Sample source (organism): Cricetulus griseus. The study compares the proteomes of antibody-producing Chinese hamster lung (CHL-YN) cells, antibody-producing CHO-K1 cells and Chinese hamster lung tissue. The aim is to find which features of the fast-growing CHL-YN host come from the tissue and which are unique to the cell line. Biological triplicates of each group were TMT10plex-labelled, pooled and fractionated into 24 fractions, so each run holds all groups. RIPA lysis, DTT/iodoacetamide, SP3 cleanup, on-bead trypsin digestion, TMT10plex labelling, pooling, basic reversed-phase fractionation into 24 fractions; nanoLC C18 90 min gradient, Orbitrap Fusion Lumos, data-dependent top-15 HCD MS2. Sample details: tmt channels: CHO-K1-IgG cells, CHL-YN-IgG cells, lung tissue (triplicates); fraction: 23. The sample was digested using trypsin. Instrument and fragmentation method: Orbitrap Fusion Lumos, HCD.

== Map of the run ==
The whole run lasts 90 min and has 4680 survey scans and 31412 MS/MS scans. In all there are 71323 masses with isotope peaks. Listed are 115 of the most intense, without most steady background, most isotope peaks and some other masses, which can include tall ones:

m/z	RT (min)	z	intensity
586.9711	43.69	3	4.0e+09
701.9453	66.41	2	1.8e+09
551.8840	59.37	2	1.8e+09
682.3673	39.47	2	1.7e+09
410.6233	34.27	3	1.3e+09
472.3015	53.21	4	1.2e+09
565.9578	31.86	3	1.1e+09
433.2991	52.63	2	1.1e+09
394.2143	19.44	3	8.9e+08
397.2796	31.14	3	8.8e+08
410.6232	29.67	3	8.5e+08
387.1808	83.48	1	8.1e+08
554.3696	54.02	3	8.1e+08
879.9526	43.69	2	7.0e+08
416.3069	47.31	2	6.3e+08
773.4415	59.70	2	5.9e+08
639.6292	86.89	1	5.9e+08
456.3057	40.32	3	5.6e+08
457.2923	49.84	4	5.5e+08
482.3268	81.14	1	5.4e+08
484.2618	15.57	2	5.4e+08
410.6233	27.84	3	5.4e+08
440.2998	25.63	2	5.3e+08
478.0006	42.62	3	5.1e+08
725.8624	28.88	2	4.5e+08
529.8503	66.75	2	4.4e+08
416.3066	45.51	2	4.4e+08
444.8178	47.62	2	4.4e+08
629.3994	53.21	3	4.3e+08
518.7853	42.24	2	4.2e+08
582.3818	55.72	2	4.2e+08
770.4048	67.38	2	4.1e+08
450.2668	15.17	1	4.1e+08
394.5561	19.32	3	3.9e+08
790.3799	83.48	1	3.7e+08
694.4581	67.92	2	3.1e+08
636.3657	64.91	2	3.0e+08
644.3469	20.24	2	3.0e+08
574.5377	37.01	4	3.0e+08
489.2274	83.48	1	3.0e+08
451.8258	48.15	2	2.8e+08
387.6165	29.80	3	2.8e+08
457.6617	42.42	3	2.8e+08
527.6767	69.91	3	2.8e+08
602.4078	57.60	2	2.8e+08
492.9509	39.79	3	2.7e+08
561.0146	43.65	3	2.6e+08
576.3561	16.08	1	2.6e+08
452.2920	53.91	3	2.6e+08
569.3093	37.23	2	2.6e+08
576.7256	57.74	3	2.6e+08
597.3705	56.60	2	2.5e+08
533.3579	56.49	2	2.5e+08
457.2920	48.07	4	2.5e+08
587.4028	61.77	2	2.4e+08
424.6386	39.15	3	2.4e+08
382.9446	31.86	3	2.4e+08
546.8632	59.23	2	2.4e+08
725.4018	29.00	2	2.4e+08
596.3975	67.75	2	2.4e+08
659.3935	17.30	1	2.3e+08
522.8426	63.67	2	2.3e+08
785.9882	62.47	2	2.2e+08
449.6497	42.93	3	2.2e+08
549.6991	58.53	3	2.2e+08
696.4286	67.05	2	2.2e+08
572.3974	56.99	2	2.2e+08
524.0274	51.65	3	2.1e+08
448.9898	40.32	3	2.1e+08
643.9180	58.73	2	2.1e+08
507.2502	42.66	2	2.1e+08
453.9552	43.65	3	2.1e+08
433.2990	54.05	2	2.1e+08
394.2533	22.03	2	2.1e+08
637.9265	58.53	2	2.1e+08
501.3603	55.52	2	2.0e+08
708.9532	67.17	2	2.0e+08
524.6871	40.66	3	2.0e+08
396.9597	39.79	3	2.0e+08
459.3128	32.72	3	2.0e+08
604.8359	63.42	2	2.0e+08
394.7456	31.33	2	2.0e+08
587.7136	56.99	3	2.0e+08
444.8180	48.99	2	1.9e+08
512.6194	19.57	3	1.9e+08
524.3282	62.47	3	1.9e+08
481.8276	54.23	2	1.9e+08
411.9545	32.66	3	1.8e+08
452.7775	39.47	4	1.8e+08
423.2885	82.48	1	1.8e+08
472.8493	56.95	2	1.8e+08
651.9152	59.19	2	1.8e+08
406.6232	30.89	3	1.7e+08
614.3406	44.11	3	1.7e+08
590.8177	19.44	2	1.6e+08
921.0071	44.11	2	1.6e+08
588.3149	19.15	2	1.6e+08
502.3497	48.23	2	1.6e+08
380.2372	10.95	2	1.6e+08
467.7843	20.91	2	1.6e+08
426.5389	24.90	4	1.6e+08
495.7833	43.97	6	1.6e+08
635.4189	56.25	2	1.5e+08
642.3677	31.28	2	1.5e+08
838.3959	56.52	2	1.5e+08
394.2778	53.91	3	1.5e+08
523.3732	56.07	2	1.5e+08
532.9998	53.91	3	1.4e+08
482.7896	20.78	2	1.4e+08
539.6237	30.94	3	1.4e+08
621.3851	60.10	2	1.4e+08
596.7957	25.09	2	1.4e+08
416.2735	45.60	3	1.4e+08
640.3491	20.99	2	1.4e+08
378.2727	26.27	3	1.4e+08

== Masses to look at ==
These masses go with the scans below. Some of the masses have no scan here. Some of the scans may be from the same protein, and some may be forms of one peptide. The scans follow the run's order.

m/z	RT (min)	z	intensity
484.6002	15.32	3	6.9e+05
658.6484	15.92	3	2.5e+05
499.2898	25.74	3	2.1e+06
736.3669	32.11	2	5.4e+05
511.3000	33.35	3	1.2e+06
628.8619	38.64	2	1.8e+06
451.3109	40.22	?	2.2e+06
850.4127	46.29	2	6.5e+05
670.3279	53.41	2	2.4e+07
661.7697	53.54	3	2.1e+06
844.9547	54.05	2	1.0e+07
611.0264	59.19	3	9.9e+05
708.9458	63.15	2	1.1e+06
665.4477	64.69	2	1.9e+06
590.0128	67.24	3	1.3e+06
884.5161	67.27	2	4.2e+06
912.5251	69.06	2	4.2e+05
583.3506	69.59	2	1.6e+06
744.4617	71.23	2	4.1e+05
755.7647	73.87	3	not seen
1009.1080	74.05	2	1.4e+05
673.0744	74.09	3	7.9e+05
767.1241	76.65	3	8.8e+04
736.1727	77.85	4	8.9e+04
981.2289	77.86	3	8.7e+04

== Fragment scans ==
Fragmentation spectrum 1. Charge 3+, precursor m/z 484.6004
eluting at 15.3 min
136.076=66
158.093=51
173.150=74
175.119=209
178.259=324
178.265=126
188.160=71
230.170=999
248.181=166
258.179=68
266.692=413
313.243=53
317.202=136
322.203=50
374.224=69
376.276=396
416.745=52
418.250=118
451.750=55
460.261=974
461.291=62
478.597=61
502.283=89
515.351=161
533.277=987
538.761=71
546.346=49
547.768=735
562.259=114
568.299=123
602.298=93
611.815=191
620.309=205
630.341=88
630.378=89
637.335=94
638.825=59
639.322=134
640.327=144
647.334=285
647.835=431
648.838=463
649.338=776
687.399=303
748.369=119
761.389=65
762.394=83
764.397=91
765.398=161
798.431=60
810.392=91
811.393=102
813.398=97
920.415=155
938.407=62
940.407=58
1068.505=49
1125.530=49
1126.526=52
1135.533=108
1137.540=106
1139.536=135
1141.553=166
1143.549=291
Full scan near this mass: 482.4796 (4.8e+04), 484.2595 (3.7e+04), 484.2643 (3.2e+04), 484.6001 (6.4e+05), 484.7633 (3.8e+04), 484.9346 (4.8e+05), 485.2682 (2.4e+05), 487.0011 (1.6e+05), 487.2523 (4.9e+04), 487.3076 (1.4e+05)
Proposed sequence: [+229.1629]-STDSQGDRK[+229.1629] - very high, 99%
From: RAD51-associated protein 1 isoform X1 (Rad51ap1, A0A9J7GJW4)
Interpreted peaks:
y1: 376.28
y2(2+): 266.69
y5(2+): 416.75
y6(2+): 460.26
y8(2+): 568.30
b1: 317.20
b2: 418.25
b3: 533.28
b4: 620.31
b5: 748.37
b7: 920.42
b8(2+): 538.76
y2-17: 515.35
y2-17(2+): 258.18
y3-17: 630.38
y4-17: 687.40
y6-17(2+): 451.75
b4-18: 602.30
prec-18(3+): 478.60
cleaved tag: 230.17

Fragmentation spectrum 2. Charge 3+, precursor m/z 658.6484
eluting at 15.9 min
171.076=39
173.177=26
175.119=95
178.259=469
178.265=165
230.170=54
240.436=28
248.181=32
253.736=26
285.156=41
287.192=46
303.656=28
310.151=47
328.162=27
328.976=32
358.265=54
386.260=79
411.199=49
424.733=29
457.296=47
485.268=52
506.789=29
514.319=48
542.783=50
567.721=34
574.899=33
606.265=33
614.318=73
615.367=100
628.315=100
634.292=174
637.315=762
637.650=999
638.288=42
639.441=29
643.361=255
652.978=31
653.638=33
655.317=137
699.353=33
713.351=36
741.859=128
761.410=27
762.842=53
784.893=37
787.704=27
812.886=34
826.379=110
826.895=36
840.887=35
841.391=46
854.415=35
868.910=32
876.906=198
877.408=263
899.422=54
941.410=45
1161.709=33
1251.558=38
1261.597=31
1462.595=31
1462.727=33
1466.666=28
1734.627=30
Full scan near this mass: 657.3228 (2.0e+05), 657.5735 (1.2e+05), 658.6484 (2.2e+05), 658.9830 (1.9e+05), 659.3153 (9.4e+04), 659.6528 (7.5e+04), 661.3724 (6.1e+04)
Proposed sequence: [+229.1629]-GVAGEP[+15.9949]GRDGNP[+15.9949]GGP[+15.9949]GM[+15.9949]R - moderate, 70%; alternatively other - very low, 30%
From: Collagen alpha-1(III) chain-like isoform 2 (H671_2g5666, A0A061IIR5), if the peptide is right
Interpreted peaks:
y1: 175.12
y6: 606.27
b1: 287.19
b2: 386.26
b3: 457.30
b4: 514.32
b5: 643.36
b8(2+): 485.27
b9(2+): 542.78
b11(2+): 628.32
b13(2+): 713.35
b14(2+): 741.86
b16(2+): 826.90
y7-64: 655.32
y9-64: 826.38
y10-64: 941.41
a2: 358.27
a5: 615.37
prec-64(3+): 637.32
prec-17(3+): 652.98
cleaved tag: 230.17
prec-64(3+) M+1: 637.65

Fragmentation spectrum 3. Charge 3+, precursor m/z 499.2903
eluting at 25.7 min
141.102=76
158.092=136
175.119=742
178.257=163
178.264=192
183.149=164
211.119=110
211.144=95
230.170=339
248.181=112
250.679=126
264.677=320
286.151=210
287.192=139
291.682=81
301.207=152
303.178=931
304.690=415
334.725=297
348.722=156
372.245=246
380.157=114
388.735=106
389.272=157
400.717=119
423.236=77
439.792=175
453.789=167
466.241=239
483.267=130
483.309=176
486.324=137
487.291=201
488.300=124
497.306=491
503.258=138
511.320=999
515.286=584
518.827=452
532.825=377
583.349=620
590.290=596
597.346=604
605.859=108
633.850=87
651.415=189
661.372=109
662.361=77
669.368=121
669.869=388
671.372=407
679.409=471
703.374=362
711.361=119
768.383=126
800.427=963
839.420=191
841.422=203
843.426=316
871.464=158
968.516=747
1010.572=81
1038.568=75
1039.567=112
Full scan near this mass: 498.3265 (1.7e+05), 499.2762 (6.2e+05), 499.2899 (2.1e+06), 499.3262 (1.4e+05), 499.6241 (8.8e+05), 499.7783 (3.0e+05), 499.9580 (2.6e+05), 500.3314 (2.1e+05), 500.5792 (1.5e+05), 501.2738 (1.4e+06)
Proposed sequence: [+229.1629]-AARPAPLSAEQR - very high, 99%
From: Endonuclease domain containing 1 (Endod1, A0A061I7Y2)
Interpreted peaks:
y1: 175.12
y2: 303.18
y4: 503.26
y5: 590.29
y6: 703.37
y7: 800.43
y7(2+): 400.72
y8: 871.46
y9: 968.52
b1: 301.21
b2: 372.25
b3(2+): 264.68
b5(2+): 348.72
b7(2+): 453.79
b8(2+): 497.31
b9(2+): 532.83
b10(2+): 597.35
b11(2+): 661.37
y1-17: 158.09
y2-17: 286.15
b3-17: 511.32
b4-17(2+): 304.69
b5-17: 679.41
b6-17(2+): 388.74
b8-18(2+): 488.30
internal PL-28: 183.15
internal PL: 211.14
cleaved tag: 230.17

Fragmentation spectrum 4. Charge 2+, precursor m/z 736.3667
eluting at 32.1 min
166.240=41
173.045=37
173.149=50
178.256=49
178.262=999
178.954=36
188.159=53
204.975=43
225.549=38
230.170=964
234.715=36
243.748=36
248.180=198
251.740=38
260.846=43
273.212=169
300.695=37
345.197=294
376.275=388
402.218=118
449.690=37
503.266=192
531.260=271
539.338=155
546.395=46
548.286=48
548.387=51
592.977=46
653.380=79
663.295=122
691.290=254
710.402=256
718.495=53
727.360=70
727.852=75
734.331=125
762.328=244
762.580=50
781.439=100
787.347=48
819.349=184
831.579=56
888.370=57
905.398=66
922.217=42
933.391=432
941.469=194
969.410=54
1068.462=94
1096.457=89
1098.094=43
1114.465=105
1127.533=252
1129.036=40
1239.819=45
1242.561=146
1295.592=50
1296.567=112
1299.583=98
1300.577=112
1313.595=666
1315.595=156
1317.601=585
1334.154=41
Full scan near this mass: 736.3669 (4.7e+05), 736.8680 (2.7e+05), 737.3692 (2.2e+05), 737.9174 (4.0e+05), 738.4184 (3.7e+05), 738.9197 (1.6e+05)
Proposed sequence: [+229.1629]-DGEC[+57.0215]AGNYK[+229.1629] - very high, 99%
From: Antileukoproteinase (Slpi, A0A9J7G7R6)
Interpreted peaks:
y1: 376.28
y2: 539.34
y3: 653.38
y4: 710.40
y5: 781.44
y6: 941.47
y8: 1127.53
b1: 345.20
b2: 402.22
b3: 531.26
b4: 691.29
b5: 762.33
b6: 819.35
b7: 933.39
b8: 1096.46
a3: 503.27
a4: 663.30
a5: 734.33
a7: 905.40
a8: 1068.46
prec-18(2+): 727.36
prec-17(2+): 727.85
cleaved tag: 230.17

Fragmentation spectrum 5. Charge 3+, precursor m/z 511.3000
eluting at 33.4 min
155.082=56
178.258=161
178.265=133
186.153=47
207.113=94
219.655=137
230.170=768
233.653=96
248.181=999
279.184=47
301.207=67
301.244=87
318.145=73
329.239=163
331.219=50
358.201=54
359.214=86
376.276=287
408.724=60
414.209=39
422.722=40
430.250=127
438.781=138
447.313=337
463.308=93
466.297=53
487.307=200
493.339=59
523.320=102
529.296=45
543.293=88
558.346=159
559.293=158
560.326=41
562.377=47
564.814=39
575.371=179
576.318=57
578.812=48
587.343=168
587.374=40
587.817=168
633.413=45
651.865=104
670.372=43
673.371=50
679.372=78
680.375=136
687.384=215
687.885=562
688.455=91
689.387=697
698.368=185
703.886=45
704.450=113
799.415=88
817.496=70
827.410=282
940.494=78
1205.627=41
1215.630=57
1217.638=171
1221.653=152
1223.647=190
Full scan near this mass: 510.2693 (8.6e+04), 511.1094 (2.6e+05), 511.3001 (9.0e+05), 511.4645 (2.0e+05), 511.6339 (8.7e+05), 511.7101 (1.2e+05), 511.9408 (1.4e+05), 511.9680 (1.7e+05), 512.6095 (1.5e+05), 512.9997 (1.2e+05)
Proposed sequence: [+229.1629]-EAERELQAK[+229.1629] - very high, 99%
From: Septin (Septin10, A0A9J7J2A4)
Interpreted peaks:
y1: 376.28
y2: 447.31
y3: 575.37
y4: 688.46
y5: 817.50
y6(2+): 487.31
y8(2+): 587.34
b1: 359.21
b2: 430.25
b3: 559.29
b4(2+): 358.20
b5(2+): 422.72
b7(2+): 543.29
b8(2+): 578.81
y3-17: 558.35
b4-17: 698.37
b5-17: 827.41
b5-17(2+): 414.21
b6-17: 940.49
a1: 331.22
cleaved tag: 230.17

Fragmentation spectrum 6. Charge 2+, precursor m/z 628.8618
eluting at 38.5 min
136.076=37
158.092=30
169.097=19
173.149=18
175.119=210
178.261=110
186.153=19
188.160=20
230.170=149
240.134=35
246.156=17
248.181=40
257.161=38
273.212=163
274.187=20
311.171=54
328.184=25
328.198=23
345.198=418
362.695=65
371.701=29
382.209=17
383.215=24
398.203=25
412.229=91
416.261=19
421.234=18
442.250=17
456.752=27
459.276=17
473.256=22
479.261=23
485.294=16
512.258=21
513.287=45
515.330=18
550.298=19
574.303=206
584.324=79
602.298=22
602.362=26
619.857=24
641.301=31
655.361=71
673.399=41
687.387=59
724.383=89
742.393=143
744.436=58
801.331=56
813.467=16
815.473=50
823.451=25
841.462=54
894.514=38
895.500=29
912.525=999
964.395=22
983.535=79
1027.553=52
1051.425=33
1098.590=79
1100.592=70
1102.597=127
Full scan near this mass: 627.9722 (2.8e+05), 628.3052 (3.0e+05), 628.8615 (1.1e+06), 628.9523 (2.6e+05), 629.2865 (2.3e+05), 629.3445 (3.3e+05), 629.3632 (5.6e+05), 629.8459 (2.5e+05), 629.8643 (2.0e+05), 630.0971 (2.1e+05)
Proposed sequence: [+229.1629]-DPAAASVAAVR - very high, 99%
From: Ubiquitin-conjugating enzyme E2 C (Ube2c, A0A3L7HCU2)
Interpreted peaks:
y1: 175.12
y2: 274.19
y4: 416.26
y5: 515.33
y6: 602.36
y7: 673.40
y8: 744.44
y9: 815.47
y10: 912.53
b1: 345.20
b2: 442.25
b3: 513.29
b4: 584.32
b5: 655.36
b6: 742.39
b7: 841.46
b9: 983.54
y1-17: 158.09
y2-17: 257.16
y3-17: 328.20
y10-18: 894.51
y10-17: 895.50
b6-18: 724.38
b7-18: 823.45
a3: 485.29
a7: 813.47
prec-18(2+): 619.86
internal PA: 169.10
internal PAA: 240.13
internal PAAA: 311.17
internal PAAAS: 398.20
cleaved tag: 230.17

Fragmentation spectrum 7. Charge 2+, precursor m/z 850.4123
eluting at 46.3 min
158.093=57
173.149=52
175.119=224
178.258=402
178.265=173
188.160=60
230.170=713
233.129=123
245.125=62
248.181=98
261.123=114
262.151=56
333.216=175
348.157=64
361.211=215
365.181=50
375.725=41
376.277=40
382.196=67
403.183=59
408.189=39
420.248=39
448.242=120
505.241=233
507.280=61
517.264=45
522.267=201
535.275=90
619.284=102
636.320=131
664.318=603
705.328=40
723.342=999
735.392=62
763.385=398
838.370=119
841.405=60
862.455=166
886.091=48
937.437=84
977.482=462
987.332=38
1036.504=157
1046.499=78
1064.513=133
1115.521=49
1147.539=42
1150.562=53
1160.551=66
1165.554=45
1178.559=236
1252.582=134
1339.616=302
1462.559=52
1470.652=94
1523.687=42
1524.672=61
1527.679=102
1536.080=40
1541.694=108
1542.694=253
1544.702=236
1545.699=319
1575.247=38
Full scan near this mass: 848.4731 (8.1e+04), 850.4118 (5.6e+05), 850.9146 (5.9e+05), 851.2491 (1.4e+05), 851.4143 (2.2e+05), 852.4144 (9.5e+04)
Proposed sequence: [+229.1629]-MSSEVVDSNPYSR - very high, 99%
From: Ubiquitin-like modifier-activating enzyme 5 (Uba5, A0A8C2LQ16)
Interpreted peaks:
y1: 175.12
y2: 262.15
y4: 522.27
y6: 723.34
y7: 838.37
y8: 937.44
y9: 1036.50
y10: 1165.55
y11: 1252.58
y12: 1339.62
b1: 361.21
b2: 448.24
b3: 535.28
b4: 664.32
b5: 763.39
b6: 862.46
b7: 977.48
b8: 1064.51
b9: 1178.56
y1-17: 158.09
y2-17: 245.13
y3-17: 408.19
y4-17: 505.24
y5-17: 619.28
y6-18: 705.33
y10-18: 1147.54
b3-18: 517.26
b8-18: 1046.50
b9-18: 1160.55
a1: 333.22
a2: 420.25
a3: 507.28
a4: 636.32
a5: 735.39
a9: 1150.56
prec-18(2+): 841.41
internal PY-28: 233.13
internal PY: 261.12
internal PYS: 348.16
internal SSEV: 403.18
cleaved tag: 230.17

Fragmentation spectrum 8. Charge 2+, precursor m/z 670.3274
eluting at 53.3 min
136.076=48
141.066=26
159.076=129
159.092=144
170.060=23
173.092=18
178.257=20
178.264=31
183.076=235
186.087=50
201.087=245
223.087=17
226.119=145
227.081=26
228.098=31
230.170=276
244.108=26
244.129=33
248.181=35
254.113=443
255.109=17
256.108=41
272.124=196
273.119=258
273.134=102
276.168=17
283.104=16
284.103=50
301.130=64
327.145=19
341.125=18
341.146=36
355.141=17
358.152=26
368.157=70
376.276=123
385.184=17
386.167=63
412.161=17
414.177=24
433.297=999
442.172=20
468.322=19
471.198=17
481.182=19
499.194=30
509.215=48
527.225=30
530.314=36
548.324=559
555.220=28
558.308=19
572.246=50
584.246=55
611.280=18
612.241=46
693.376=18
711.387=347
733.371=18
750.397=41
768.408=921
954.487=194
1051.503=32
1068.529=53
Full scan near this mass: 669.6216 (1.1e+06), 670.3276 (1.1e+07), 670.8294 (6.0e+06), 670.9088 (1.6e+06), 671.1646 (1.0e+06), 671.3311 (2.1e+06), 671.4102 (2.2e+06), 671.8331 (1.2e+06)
Proposed sequence: [+42.0106]-ASANWGYDGK[+229.1629] - very high, 99%
From: Carbonic anhydrase (H671_2g6156, A0A061IF07)
Interpreted peaks:
y1: 376.28
y2: 433.30
y3: 548.32
y4: 711.39
y5: 768.41
y6: 954.49
y7: 1068.53
b2: 201.09
b3: 272.12
b4: 386.17
b5: 572.25
y3-18: 530.31
y4-18: 693.38
y5-18: 750.40
y7-17: 1051.50
b2-18: 183.08
b3-18: 254.11
b4-18: 368.16
b5-17: 555.22
b6-17: 612.24
a2: 173.09
a3: 244.13
internal SA-18: 141.07
internal SA: 159.08
internal AN: 186.09
internal WG: 244.11
internal SAN-18: 255.11
internal SAN: 273.12
internal NW-28: 273.13
internal NW: 301.13
internal NWG: 358.15
imm Y: 136.08
imm W: 159.09
cleaved tag: 230.17

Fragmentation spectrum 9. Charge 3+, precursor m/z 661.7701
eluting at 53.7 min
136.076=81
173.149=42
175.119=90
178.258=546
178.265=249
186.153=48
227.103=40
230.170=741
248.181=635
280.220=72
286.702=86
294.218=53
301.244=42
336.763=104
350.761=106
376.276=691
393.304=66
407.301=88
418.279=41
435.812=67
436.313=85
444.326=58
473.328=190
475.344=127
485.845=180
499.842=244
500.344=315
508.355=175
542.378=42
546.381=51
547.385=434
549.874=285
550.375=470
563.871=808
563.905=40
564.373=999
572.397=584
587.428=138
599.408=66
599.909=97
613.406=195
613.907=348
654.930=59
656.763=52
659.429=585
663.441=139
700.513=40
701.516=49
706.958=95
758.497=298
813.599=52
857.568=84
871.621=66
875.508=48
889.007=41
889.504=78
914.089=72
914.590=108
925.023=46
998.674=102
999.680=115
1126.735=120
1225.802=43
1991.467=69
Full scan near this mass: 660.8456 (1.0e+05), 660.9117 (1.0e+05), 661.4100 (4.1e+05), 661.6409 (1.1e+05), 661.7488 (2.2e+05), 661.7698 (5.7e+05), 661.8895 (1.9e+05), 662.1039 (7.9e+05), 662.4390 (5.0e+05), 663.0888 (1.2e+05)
Proposed sequence: [+229.1629]-K[+229.1629]LLGQQVVSPVK[+229.1629] - very high, 99%
From: Malonyl-CoA-acyl carrier protein transacylase, mitochondrial (I79_015852, G3HXT8)
Interpreted peaks:
y1: 376.28
y2: 475.34
y3: 572.40
y3(2+): 286.70
y4: 659.43
y5: 758.50
y6: 857.57
b1: 587.43
b1(2+): 294.22
b2: 700.51
b2(2+): 350.76
b3: 813.60
b3(2+): 407.30
b4(2+): 435.81
b5: 998.67
b5(2+): 499.84
b6: 1126.74
b6(2+): 563.87
b7: 1225.80
b7(2+): 613.41
cleaved tag: 230.17
b6(2+) M+1: 564.37
b5 M+1: 999.68

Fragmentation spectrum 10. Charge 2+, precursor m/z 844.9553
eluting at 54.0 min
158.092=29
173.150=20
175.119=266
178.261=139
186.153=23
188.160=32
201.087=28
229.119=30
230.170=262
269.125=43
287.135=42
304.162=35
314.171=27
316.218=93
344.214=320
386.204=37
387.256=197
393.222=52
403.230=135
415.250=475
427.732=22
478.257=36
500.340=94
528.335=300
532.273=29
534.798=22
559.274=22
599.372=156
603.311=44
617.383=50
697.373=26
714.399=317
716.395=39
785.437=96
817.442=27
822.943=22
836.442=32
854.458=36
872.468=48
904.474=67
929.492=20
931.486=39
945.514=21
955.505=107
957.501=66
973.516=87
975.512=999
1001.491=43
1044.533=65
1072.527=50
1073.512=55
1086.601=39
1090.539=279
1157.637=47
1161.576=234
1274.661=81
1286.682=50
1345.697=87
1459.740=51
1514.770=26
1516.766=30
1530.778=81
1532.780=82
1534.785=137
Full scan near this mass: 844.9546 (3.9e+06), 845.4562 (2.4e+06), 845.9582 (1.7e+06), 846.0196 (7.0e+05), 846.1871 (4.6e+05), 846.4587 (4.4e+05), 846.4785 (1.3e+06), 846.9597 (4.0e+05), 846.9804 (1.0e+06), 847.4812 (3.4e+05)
Proposed sequence: [+229.1629]-NAIAN[+0.9840]ASTLAEVER - very high, 99%
From: Small nuclear ribonucleoprotein polypeptide A' (Snrpa1, A0A3L7HXL1)
Interpreted peaks:
y1: 175.12
y2: 304.16
y3: 403.23
y4: 532.27
y5: 603.31
y6: 716.40
y7: 817.44
y8: 904.47
y9: 975.51
y10: 1090.54
y11: 1161.58
y12: 1274.66
y13: 1345.70
b1: 344.21
b2: 415.25
b3: 528.34
b4: 599.37
b5: 714.40
b6: 785.44
b7: 872.47
b8: 973.52
b9: 1086.60
b10: 1157.64
b11: 1286.68
y1-17: 158.09
y2-17: 287.14
y3-17: 386.20
y9-18: 957.50
y10-18: 1072.53
y10-17: 1073.51
b5-17: 697.37
b7-18: 854.46
b8-18: 955.51
a1: 316.22
a2: 387.26
a3: 500.34
prec-17(2+): 836.44
internal AE: 201.09
internal EV: 229.12
internal LAE: 314.17
cleaved tag: 230.17

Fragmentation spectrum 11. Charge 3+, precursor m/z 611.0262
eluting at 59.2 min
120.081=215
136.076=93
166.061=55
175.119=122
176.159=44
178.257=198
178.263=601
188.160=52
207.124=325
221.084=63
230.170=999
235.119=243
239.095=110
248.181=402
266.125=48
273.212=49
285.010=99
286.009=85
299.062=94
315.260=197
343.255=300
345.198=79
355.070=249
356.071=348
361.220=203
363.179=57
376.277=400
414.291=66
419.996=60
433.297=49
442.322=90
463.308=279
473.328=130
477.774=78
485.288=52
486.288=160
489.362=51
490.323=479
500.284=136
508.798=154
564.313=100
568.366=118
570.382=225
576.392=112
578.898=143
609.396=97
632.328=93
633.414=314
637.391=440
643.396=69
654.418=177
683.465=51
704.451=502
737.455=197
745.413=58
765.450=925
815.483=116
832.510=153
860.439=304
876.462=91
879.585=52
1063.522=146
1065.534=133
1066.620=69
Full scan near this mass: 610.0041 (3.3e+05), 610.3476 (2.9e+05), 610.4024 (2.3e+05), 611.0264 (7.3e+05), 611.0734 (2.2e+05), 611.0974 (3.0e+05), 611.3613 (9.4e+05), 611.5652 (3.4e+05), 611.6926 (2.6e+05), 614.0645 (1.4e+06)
Proposed sequence: [+229.1629]-LFFQPHQAGLSK[+229.1629] - very high, 99%
From: Ubiquitin-like modifier-activating enzyme 5 (Uba5, A0A8C2LQ16)
Interpreted peaks:
y1: 376.28
y2: 463.31
y3: 576.39
y4: 633.41
y5: 704.45
y6: 832.51
y7(2+): 485.29
y8: 1066.62
b1: 343.26
b2: 490.32
b3: 637.39
b4: 765.45
b6(2+): 500.28
b7(2+): 564.31
y6-17: 815.48
a1: 315.26
a3: 609.40
a4: 737.46
internal PH-28: 207.12
internal PH: 235.12
internal HQ: 266.13
internal QPH: 363.18
imm F: 120.08
cleaved tag: 230.17

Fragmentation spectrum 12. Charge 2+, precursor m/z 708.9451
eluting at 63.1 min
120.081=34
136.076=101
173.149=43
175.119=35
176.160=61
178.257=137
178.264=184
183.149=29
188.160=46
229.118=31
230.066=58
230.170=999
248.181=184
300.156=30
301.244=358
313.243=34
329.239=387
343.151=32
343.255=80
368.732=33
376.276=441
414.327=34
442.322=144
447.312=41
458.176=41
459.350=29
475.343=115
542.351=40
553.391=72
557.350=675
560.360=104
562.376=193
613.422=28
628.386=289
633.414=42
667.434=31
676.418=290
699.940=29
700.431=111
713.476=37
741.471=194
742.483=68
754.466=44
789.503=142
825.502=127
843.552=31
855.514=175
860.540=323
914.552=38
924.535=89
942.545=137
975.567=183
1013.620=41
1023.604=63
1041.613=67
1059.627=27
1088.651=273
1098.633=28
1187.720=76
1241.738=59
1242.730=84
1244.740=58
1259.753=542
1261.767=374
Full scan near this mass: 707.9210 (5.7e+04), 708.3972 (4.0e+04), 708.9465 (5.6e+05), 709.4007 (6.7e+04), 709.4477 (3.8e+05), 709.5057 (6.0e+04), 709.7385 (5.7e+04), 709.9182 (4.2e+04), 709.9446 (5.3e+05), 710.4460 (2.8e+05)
Proposed sequence: [+229.1629]-VLDALNSVK[+229.1629] - very high, 99%
From: Carbonic anhydrase (H671_2g6156, A0A061IF07)
Interpreted peaks:
y1: 376.28
y2: 475.34
y3: 562.38
y4: 676.42
y5: 789.50
y6: 860.54
y7: 975.57
y8: 1088.65
b1: 329.24
b2: 442.32
b3: 557.35
b4: 628.39
b5: 741.47
b6: 855.51
b7: 942.55
b8: 1041.61
b7-18: 924.54
b8-18: 1023.60
a1: 301.24
a2: 414.33
a5: 713.48
a7: 914.55
a8: 1013.62
prec-18(2+): 699.94
prec-17(2+): 700.43
internal LD: 229.12
internal LDA: 300.16
cleaved tag: 230.17

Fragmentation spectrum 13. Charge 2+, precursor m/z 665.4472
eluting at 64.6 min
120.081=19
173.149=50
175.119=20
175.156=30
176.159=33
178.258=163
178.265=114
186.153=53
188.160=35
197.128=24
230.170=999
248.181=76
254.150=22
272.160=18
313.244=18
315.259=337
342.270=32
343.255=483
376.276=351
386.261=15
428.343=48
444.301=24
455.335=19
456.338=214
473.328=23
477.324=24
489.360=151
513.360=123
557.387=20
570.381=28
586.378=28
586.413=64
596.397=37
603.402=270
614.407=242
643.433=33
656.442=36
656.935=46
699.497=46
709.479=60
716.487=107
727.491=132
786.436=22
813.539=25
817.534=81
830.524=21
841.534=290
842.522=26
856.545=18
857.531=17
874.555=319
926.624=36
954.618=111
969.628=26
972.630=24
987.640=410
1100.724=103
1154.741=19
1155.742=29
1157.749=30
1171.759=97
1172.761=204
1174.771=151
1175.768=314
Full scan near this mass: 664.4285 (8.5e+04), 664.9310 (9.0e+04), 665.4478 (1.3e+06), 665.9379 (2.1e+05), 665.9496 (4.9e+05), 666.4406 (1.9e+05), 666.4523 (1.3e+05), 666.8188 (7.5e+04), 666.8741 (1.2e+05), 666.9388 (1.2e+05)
Proposed sequence: [+229.1629]-ILGTINIK[+229.1629] - very high, 99%
From: Malonyl-CoA-acyl carrier protein transacylase, mitochondrial (I79_015852, G3HXT8)
Interpreted peaks:
y1: 376.28
y2: 489.36
y3: 603.40
y4: 716.49
y5: 817.53
y6: 874.56
y7: 987.64
b1: 343.26
b2: 456.34
b3: 513.36
b4: 614.41
b5: 727.49
b6: 841.53
b7: 954.62
y3-17: 586.38
y6-18: 856.55
y6-17: 857.53
y7-18: 969.63
b4-18: 596.40
b5-18: 709.48
a1: 315.26
a2: 428.34
a4: 586.41
a5: 699.50
a6: 813.54
a7: 926.62
prec-18(2+): 656.44
prec-17(2+): 656.94
internal LGT-18: 254.15
internal LGT: 272.16
cleaved tag: 230.17

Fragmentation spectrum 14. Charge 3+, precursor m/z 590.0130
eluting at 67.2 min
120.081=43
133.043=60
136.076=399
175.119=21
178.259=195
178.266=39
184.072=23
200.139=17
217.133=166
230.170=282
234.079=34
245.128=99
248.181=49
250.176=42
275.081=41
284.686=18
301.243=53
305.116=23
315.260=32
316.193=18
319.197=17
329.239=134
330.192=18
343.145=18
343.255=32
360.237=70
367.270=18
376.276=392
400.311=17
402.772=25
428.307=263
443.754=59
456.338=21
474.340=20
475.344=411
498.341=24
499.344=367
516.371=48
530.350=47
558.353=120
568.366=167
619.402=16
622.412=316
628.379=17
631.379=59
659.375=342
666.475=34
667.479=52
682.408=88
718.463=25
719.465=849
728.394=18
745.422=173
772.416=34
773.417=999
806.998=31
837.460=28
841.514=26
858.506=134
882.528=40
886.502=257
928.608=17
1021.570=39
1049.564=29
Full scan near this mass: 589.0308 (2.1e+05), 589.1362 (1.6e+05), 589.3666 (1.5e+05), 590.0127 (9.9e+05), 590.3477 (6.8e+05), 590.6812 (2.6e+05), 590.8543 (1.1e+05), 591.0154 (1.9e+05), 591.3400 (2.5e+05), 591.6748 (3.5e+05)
Proposed sequence: [+229.1629]-VVAC[+57.0215]NLYPFVK[+229.1629] - very high, 99%
From: Bifunctional purine biosynthesis protein ATIC (Atic, G3I1V4)
Interpreted peaks:
y1: 376.28
y2: 475.34
y3: 622.41
y4: 719.47
y4(2+): 360.24
y5: 882.53
b1: 329.24
b2: 428.31
b3: 499.34
b4: 659.38
b5: 773.42
b6: 886.50
b7: 1049.56
a1: 301.24
a2: 400.31
a4: 631.38
a5: 745.42
a6: 858.51
a7: 1021.57
internal PF-28: 217.13
internal PF: 245.13
internal C[+57.0215]N: 275.08
imm F: 120.08
imm C(cam): 133.04
imm Y: 136.08
cleaved tag: 230.17

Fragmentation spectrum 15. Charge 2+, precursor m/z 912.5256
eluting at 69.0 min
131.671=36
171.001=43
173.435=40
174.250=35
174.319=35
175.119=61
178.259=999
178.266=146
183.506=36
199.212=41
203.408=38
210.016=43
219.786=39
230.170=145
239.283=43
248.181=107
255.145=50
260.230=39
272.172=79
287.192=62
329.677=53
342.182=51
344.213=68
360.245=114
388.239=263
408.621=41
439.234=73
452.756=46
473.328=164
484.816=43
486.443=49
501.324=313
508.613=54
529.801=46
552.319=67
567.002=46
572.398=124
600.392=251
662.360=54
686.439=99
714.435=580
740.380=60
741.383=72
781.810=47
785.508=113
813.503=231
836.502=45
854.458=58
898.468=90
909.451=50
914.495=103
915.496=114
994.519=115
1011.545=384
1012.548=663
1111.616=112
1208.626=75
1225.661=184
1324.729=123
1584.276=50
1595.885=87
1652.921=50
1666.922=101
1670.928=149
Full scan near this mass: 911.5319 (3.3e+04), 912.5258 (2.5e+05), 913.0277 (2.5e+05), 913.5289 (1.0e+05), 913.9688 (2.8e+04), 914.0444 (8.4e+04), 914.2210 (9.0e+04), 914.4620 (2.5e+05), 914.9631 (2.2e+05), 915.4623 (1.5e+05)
Proposed sequence: [+229.1629]-GTLVNVPPPFLGMPR - very high, 99%
From: U6 snRNA-associated Sm-like protein LSm2 (H671_1g2778, A0A061IM03)
Interpreted peaks:
y1: 175.12
y2: 272.17
y8: 914.50
y9: 1011.55
y12(2+): 662.36
b1: 287.19
b2: 388.24
b3: 501.32
b4: 600.39
b5: 714.44
b6: 813.50
y2-17: 255.15
y9-17: 994.52
a2: 360.25
a3: 473.33
a4: 572.40
a5: 686.44
a6: 785.51
internal PPF: 342.18
internal PPPF: 439.23
internal PPPFL: 552.32
cleaved tag: 230.17
y8 M+1: 915.50

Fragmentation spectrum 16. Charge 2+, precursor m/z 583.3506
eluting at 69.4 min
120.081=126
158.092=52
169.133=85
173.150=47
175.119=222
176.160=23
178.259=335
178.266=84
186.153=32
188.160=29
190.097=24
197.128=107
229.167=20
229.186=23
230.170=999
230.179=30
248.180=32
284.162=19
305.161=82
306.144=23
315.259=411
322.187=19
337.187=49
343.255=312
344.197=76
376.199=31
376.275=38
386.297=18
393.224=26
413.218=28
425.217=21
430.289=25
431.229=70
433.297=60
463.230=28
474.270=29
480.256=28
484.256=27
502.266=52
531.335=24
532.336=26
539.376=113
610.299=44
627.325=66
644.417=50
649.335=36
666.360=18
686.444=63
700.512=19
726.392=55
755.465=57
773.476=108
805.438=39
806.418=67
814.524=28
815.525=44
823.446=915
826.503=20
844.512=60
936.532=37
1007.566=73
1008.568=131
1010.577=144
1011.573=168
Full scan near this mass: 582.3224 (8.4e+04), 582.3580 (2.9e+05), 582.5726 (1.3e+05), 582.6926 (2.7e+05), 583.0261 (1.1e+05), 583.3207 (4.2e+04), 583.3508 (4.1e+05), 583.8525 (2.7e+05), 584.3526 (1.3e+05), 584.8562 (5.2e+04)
Proposed sequence: [+229.1629]-IPVFSAFR - very high, 99%
From: Endonuclease domain containing 1 (Endod1, A0A061I7Y2)
Interpreted peaks:
y1: 175.12
y2: 322.19
y3: 393.22
y4: 480.26
y5: 627.33
y6: 726.39
y7: 823.45
b1: 343.26
b3: 539.38
b4: 686.44
b5: 773.48
b6: 844.51
y1-17: 158.09
y2-17: 305.16
y3-17: 376.20
y4-17: 463.23
y5-17: 610.30
y7-18: 805.44
y7-17: 806.42
b5-18: 755.47
b6-18: 826.50
a1: 315.26
internal PV-28: 169.13
internal PV: 197.13
internal FSA: 306.14
internal PVF: 344.20
internal PVFS: 431.23
internal PVFSA: 502.27
internal PVFSAF: 649.34
imm F: 120.08
cleaved tag: 230.17

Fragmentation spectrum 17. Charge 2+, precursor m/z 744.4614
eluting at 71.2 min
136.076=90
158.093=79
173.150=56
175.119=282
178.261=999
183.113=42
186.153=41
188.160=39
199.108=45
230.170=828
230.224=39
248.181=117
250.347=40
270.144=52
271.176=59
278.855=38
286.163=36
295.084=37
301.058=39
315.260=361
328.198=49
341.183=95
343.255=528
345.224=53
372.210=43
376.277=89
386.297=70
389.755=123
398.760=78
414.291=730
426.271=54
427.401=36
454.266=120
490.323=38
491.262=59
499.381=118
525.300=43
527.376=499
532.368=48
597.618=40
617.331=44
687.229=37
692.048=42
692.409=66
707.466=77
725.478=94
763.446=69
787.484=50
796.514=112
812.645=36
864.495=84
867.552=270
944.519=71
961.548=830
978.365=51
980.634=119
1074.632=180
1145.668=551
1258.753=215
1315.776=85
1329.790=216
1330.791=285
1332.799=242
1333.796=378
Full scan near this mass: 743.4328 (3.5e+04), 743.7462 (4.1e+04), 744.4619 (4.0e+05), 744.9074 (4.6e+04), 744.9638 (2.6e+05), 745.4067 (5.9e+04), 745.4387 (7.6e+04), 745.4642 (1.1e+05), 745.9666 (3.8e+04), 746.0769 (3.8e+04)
Proposed sequence: [+229.1629]-LALPTAALYGLR - very high, 99%
From: Tensin-2 isoform X3 (Tns2, A0A9J7JC62)
Interpreted peaks:
y1: 175.12
y3: 345.22
y6: 692.41
y7: 763.45
y8: 864.50
y9: 961.55
y10: 1074.63
y11: 1145.67
b1: 343.26
b2: 414.29
b3: 527.38
b5: 725.48
b6: 796.51
b7: 867.55
b8: 980.63
y1-17: 158.09
y2-17: 271.18
y3-17: 328.20
y4-17: 491.26
y9-17: 944.52
b5-18: 707.47
a1: 315.26
a2: 386.30
a3: 499.38
internal PT: 199.11
internal PTA: 270.14
internal PTAA: 341.18
internal PTAAL: 454.27
internal PTAALY: 617.33
imm Y: 136.08
cleaved tag: 230.17

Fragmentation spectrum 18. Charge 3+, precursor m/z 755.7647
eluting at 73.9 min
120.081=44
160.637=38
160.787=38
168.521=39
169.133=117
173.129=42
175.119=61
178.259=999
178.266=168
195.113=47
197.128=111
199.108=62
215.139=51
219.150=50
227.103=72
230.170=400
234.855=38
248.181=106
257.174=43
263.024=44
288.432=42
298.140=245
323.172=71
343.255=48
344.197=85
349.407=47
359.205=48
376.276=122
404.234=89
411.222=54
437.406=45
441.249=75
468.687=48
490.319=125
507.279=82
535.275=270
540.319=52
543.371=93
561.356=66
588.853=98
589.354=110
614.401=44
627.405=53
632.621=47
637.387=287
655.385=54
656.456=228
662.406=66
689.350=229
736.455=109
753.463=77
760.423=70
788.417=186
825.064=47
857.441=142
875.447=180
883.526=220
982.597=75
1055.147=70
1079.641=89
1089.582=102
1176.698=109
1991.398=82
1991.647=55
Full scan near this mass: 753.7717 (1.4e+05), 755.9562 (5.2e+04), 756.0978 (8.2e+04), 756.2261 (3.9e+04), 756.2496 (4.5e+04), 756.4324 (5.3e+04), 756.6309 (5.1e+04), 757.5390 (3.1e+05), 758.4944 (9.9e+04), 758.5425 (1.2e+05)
Proposed sequence: [+229.1629]-SSMPGVSLTPPVFVFNK[+229.1629] - very high, 99%
From: Transmembrane and coiled coil domains 3 (Tmcc3, A0A3L7IJJ1)
Interpreted peaks:
y1: 376.28
y2: 490.32
y3: 637.39
y4: 736.46
y5: 883.53
y6: 982.60
y7: 1079.64
y8: 1176.70
y8(2+): 588.85
b2: 404.23
b3: 535.28
b5: 689.35
b6: 788.42
b7: 875.45
b9: 1089.58
b7-18: 857.44
a3: 507.28
a6: 760.42
internal PVF: 344.20
internal PPVF: 441.25
internal PPVFV: 540.32
imm F: 120.08
cleaved tag: 230.17
y8(2+) M+1: 589.35

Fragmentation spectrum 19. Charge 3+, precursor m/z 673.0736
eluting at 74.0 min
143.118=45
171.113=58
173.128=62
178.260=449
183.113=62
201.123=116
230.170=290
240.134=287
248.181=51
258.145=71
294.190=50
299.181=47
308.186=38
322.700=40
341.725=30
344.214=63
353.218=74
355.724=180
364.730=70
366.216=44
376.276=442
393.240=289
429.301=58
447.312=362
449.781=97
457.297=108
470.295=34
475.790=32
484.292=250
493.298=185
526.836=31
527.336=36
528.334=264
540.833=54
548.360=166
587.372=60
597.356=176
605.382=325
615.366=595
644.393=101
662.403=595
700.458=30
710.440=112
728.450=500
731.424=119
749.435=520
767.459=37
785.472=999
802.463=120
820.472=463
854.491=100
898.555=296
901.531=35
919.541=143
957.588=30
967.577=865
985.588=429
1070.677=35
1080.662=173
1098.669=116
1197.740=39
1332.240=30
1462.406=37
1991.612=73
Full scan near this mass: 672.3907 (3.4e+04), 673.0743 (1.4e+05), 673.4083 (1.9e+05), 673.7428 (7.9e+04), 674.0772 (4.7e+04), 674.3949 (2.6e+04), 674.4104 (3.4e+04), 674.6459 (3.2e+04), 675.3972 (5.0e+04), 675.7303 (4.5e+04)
Proposed sequence: [+229.1629]-NLASLGLSLVASGGTAK[+229.1629] - very high, 99%
From: Bifunctional purine biosynthesis protein ATIC (Atic, G3I1V4)
Interpreted peaks:
y1: 376.28
y2: 447.31
y3: 548.36
y4: 605.38
y5: 662.40
y6: 749.44
y7: 820.47
y8: 919.54
b1: 344.21
b2: 457.30
b3: 528.33
b4: 615.37
b5: 728.45
b6: 785.47
b7: 898.56
b8: 985.59
b9: 1098.67
b10: 1197.74
y4-18: 587.37
y4-18(2+): 294.19
y5-18: 644.39
y5-18(2+): 322.70
y6-18: 731.42
y6-18(2+): 366.22
y7-18: 802.46
y8-18: 901.53
b4-18: 597.36
b5-18: 710.44
b6-18: 767.46
b8-18: 967.58
b9-18: 1080.66
a2: 429.30
a5: 700.46
a8: 957.59
a9: 1070.68
internal LG-28: 143.12
internal LG: 171.11
internal SL-28: 173.13
internal SL-18: 183.11
internal SL: 201.12
internal SLG-18: 240.13
internal SLG: 258.15
cleaved tag: 230.17

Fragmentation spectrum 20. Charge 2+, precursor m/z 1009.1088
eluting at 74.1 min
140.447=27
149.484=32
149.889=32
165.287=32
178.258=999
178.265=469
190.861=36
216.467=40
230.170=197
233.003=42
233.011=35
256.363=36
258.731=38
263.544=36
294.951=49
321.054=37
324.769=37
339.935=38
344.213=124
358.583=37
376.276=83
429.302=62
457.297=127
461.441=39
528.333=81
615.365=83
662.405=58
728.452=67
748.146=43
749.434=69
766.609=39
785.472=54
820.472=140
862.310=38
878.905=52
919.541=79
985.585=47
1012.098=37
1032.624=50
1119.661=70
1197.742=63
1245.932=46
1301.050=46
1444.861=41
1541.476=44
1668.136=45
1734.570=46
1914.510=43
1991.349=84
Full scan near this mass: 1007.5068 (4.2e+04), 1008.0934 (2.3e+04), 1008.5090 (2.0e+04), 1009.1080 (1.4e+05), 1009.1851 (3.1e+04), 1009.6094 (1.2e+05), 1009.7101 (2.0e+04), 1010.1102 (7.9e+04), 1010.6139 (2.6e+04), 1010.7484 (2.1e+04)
The same neutral mass as scan 19, at another charge and at about the same time. Recurring here: scan 19's b6, b8, b10, y1, y5, y6, y7 and y8.
Proposed sequence: [+229.1629]-NLASLGLSLVASGGTAK[+229.1629] - very high, 99%
From: Bifunctional purine biosynthesis protein ATIC (Atic, G3I1V4)
Interpreted peaks:
y1: 376.28
y5: 662.41
y6: 749.43
y7: 820.47
y8: 919.54
y9: 1032.62
y10: 1119.66
b1: 344.21
b2: 457.30
b3: 528.33
b4: 615.37
b5: 728.45
b6: 785.47
b8: 985.59
b10: 1197.74
a2: 429.30
cleaved tag: 230.17

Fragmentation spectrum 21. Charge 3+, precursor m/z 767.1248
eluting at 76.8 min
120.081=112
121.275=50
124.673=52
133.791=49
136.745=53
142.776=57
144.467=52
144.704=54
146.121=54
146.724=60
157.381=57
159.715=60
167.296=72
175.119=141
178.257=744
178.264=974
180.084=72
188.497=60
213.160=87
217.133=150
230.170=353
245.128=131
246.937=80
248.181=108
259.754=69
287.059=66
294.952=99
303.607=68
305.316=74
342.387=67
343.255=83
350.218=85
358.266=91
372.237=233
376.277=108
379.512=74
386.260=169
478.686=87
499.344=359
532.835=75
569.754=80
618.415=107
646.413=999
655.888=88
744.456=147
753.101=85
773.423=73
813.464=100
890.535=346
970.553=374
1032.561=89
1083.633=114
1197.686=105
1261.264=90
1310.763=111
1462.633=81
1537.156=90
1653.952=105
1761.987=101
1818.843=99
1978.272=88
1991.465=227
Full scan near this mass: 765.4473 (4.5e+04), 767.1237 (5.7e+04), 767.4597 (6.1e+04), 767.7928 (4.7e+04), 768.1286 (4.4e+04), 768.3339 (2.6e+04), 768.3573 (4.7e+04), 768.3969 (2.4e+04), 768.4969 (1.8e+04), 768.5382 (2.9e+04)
Proposed sequence: [+229.1629]-GVLFPFVLNLPEK[+229.1629]PDR - very high, 99%
From: Kelch repeat and BTB (POZ) domain containing 11 (LOC113832362, A0A8C2LSA9)
Interpreted peaks:
y1: 175.12
y4: 744.46
y6: 970.55
y7: 1083.63
y8: 1197.69
y9: 1310.76
y9(2+): 655.89
y12: 1653.95
b2: 386.26
b3: 499.34
b4: 646.41
b6: 890.54
a2: 358.27
a4: 618.42
imm F: 120.08
cleaved tag: 230.17

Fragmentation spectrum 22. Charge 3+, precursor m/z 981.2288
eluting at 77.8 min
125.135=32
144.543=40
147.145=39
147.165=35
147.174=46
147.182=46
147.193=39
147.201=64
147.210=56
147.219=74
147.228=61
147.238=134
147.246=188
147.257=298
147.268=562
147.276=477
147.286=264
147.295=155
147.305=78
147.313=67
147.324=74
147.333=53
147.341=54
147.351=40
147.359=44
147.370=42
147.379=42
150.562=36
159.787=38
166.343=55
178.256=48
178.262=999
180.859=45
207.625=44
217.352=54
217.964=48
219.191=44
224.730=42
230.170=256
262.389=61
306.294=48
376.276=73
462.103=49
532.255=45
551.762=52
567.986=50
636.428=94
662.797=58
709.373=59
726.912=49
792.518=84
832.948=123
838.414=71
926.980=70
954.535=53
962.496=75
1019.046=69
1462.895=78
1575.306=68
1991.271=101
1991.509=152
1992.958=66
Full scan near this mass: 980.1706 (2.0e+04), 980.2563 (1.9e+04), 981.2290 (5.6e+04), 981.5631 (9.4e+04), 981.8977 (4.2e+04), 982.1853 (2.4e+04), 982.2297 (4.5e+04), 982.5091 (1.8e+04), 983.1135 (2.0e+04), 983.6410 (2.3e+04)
Proposed sequence: [+229.1629]-YSSAAEAVSK[+229.1629]PDGMAILGVFLK[+229.1629] - high, 90%
From: Carbonic anhydrase (H671_2g6156, A0A061IF07)
Interpreted peaks:
y1: 376.28
y3: 636.43
y5: 792.52
b5: 709.37
b6: 838.41
b10(2+): 726.91
b12(2+): 832.95
b14(2+): 926.98
b15(2+): 962.50
b16(2+): 1019.05
cleaved tag: 230.17

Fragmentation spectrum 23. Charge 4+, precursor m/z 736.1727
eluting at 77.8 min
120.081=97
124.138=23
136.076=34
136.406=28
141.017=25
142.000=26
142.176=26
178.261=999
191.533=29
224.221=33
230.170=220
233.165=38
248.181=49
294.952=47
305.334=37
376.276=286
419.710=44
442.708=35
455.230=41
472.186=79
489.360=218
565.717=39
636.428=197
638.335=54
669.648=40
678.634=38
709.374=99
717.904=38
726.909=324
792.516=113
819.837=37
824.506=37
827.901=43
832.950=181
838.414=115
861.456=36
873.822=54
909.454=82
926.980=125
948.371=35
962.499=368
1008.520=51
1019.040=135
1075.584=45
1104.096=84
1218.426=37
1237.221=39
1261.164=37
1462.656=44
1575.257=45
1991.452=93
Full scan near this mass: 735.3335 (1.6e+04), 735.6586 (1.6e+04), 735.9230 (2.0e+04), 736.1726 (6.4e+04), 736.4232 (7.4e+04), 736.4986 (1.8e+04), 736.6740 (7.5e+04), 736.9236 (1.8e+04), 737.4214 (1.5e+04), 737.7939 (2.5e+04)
Same neutral mass as scan 22, at another charge and at about the same time. Shared peaks include scan 22's b10(2+), b12(2+), b14(2+), b15(2+), b16(2+), y1, y3 and y5.
Proposed sequence: [+229.1629]-YSSAAEAVSK[+229.1629]PDGMAILGVFLK[+229.1629] - very high, 99%
From: Carbonic anhydrase (H671_2g6156, A0A061IF07)
Interpreted peaks:
y1: 376.28
y2: 489.36
y3: 636.43
y5: 792.52
b4: 638.34
b5: 709.37
b6: 838.41
b7: 909.45
b8: 1008.52
b10(2+): 726.91
b12(2+): 832.95
b13(2+): 861.46
b14(2+): 926.98
b15(2+): 962.50
b16(2+): 1019.04
b17(2+): 1075.58
b18(2+): 1104.10
b10-18(2+): 717.90
internal PDGMA: 472.19
imm F: 120.08
imm Y: 136.08
cleaved tag: 230.17

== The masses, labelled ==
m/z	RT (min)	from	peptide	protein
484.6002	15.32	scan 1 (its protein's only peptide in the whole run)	[+229.1629]-STDSQGDRK[+229.1629]	Rad51ap1 (rests on one peptide)
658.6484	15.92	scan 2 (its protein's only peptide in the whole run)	[+229.1629]-GVAGEP[+15.9949]GRDGNP[+15.9949]GGP[+15.9949]GM[+15.9949]R (uncertain)	Collagen alpha-1(III) chain-like isoform 2 (A0A061IIR5), if the peptide is right (rests on one peptide)
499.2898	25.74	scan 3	[+229.1629]-AARPAPLSAEQR	Endod1
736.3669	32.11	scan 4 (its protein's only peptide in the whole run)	[+229.1629]-DGEC[+57.0215]AGNYK[+229.1629]	Slpi (rests on one peptide)
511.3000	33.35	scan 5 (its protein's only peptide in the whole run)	[+229.1629]-EAERELQAK[+229.1629]	Septin10 (rests on one peptide)
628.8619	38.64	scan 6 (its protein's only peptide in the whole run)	[+229.1629]-DPAAASVAAVR	Ube2c (rests on one peptide)
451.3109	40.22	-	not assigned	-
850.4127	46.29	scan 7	[+229.1629]-MSSEVVDSNPYSR	Uba5
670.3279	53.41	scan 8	[+42.0106]-ASANWGYDGK[+229.1629]	Carbonic anhydrase (A0A061IF07)
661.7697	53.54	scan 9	[+229.1629]-K[+229.1629]LLGQQVVSPVK[+229.1629]	Malonyl-CoA-acyl carrier protein transacylase, mitochondrial (G3HXT8)
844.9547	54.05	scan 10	[+229.1629]-NAIAN[+0.9840]ASTLAEVER	Snrpa1
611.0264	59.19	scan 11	[+229.1629]-LFFQPHQAGLSK[+229.1629]	Uba5
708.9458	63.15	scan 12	[+229.1629]-VLDALNSVK[+229.1629]	Carbonic anhydrase (A0A061IF07)
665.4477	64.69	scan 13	[+229.1629]-ILGTINIK[+229.1629]	Malonyl-CoA-acyl carrier protein transacylase, mitochondrial (G3HXT8)
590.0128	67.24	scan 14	[+229.1629]-VVAC[+57.0215]NLYPFVK[+229.1629]	Atic
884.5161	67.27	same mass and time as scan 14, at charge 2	[+229.1629]-VVAC[+57.0215]NLYPFVK[+229.1629]	Atic
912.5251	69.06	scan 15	[+229.1629]-GTLVNVPPPFLGMPR	U6 snRNA-associated Sm-like protein LSm2 (A0A061IM03)
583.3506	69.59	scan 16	[+229.1629]-IPVFSAFR	Endod1
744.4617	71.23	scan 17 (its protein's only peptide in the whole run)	[+229.1629]-LALPTAALYGLR	Tns2 (rests on one peptide)
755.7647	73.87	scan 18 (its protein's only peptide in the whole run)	[+229.1629]-SSMPGVSLTPPVFVFNK[+229.1629]	Tmcc3 (rests on one peptide)
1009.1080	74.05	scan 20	[+229.1629]-NLASLGLSLVASGGTAK[+229.1629]	Atic
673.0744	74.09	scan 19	[+229.1629]-NLASLGLSLVASGGTAK[+229.1629]	Atic
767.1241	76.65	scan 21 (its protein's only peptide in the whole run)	[+229.1629]-GVLFPFVLNLPEK[+229.1629]PDR	Kelch repeat and BTB (POZ) domain containing 11 (A0A8C2LSA9) (rests on one peptide)
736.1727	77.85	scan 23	[+229.1629]-YSSAAEAVSK[+229.1629]PDGMAILGVFLK[+229.1629]	Carbonic anhydrase (A0A061IF07)
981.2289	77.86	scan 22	[+229.1629]-YSSAAEAVSK[+229.1629]PDGMAILGVFLK[+229.1629]	Carbonic anhydrase (A0A061IF07)

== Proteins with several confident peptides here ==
- Scans 3 and 16: 2 peptides of Endonuclease domain containing 1 (Endod1, A0A061I7Y2). These scans cover residues 75-94 of its 500 residues.
- Scans 7 and 11: 2 peptides of Ubiquitin-like modifier-activating enzyme 5 (Uba5, A0A8C2LQ16). These scans cover residues 37-49 and 110-121 of its 399 residues.
- Scans 8, 12, 22 and 23: 3 peptides of Carbonic anhydrase (H671_2g6156, A0A061IF07). These scans cover residues 4-13, 131-152 and 163-171 of its 263 residues.
- Scans 9 and 13: 2 peptides of Malonyl-CoA-acyl carrier protein transacylase, mitochondrial (I79_015852, G3HXT8). These scans cover residues 330-337 and 360-371 of its 429 residues.
- Scans 14, 19 and 20: 2 peptides of Bifunctional purine biosynthesis protein ATIC (Atic, G3I1V4). These scans cover residues 23-39 and 98-108 of its 592 residues.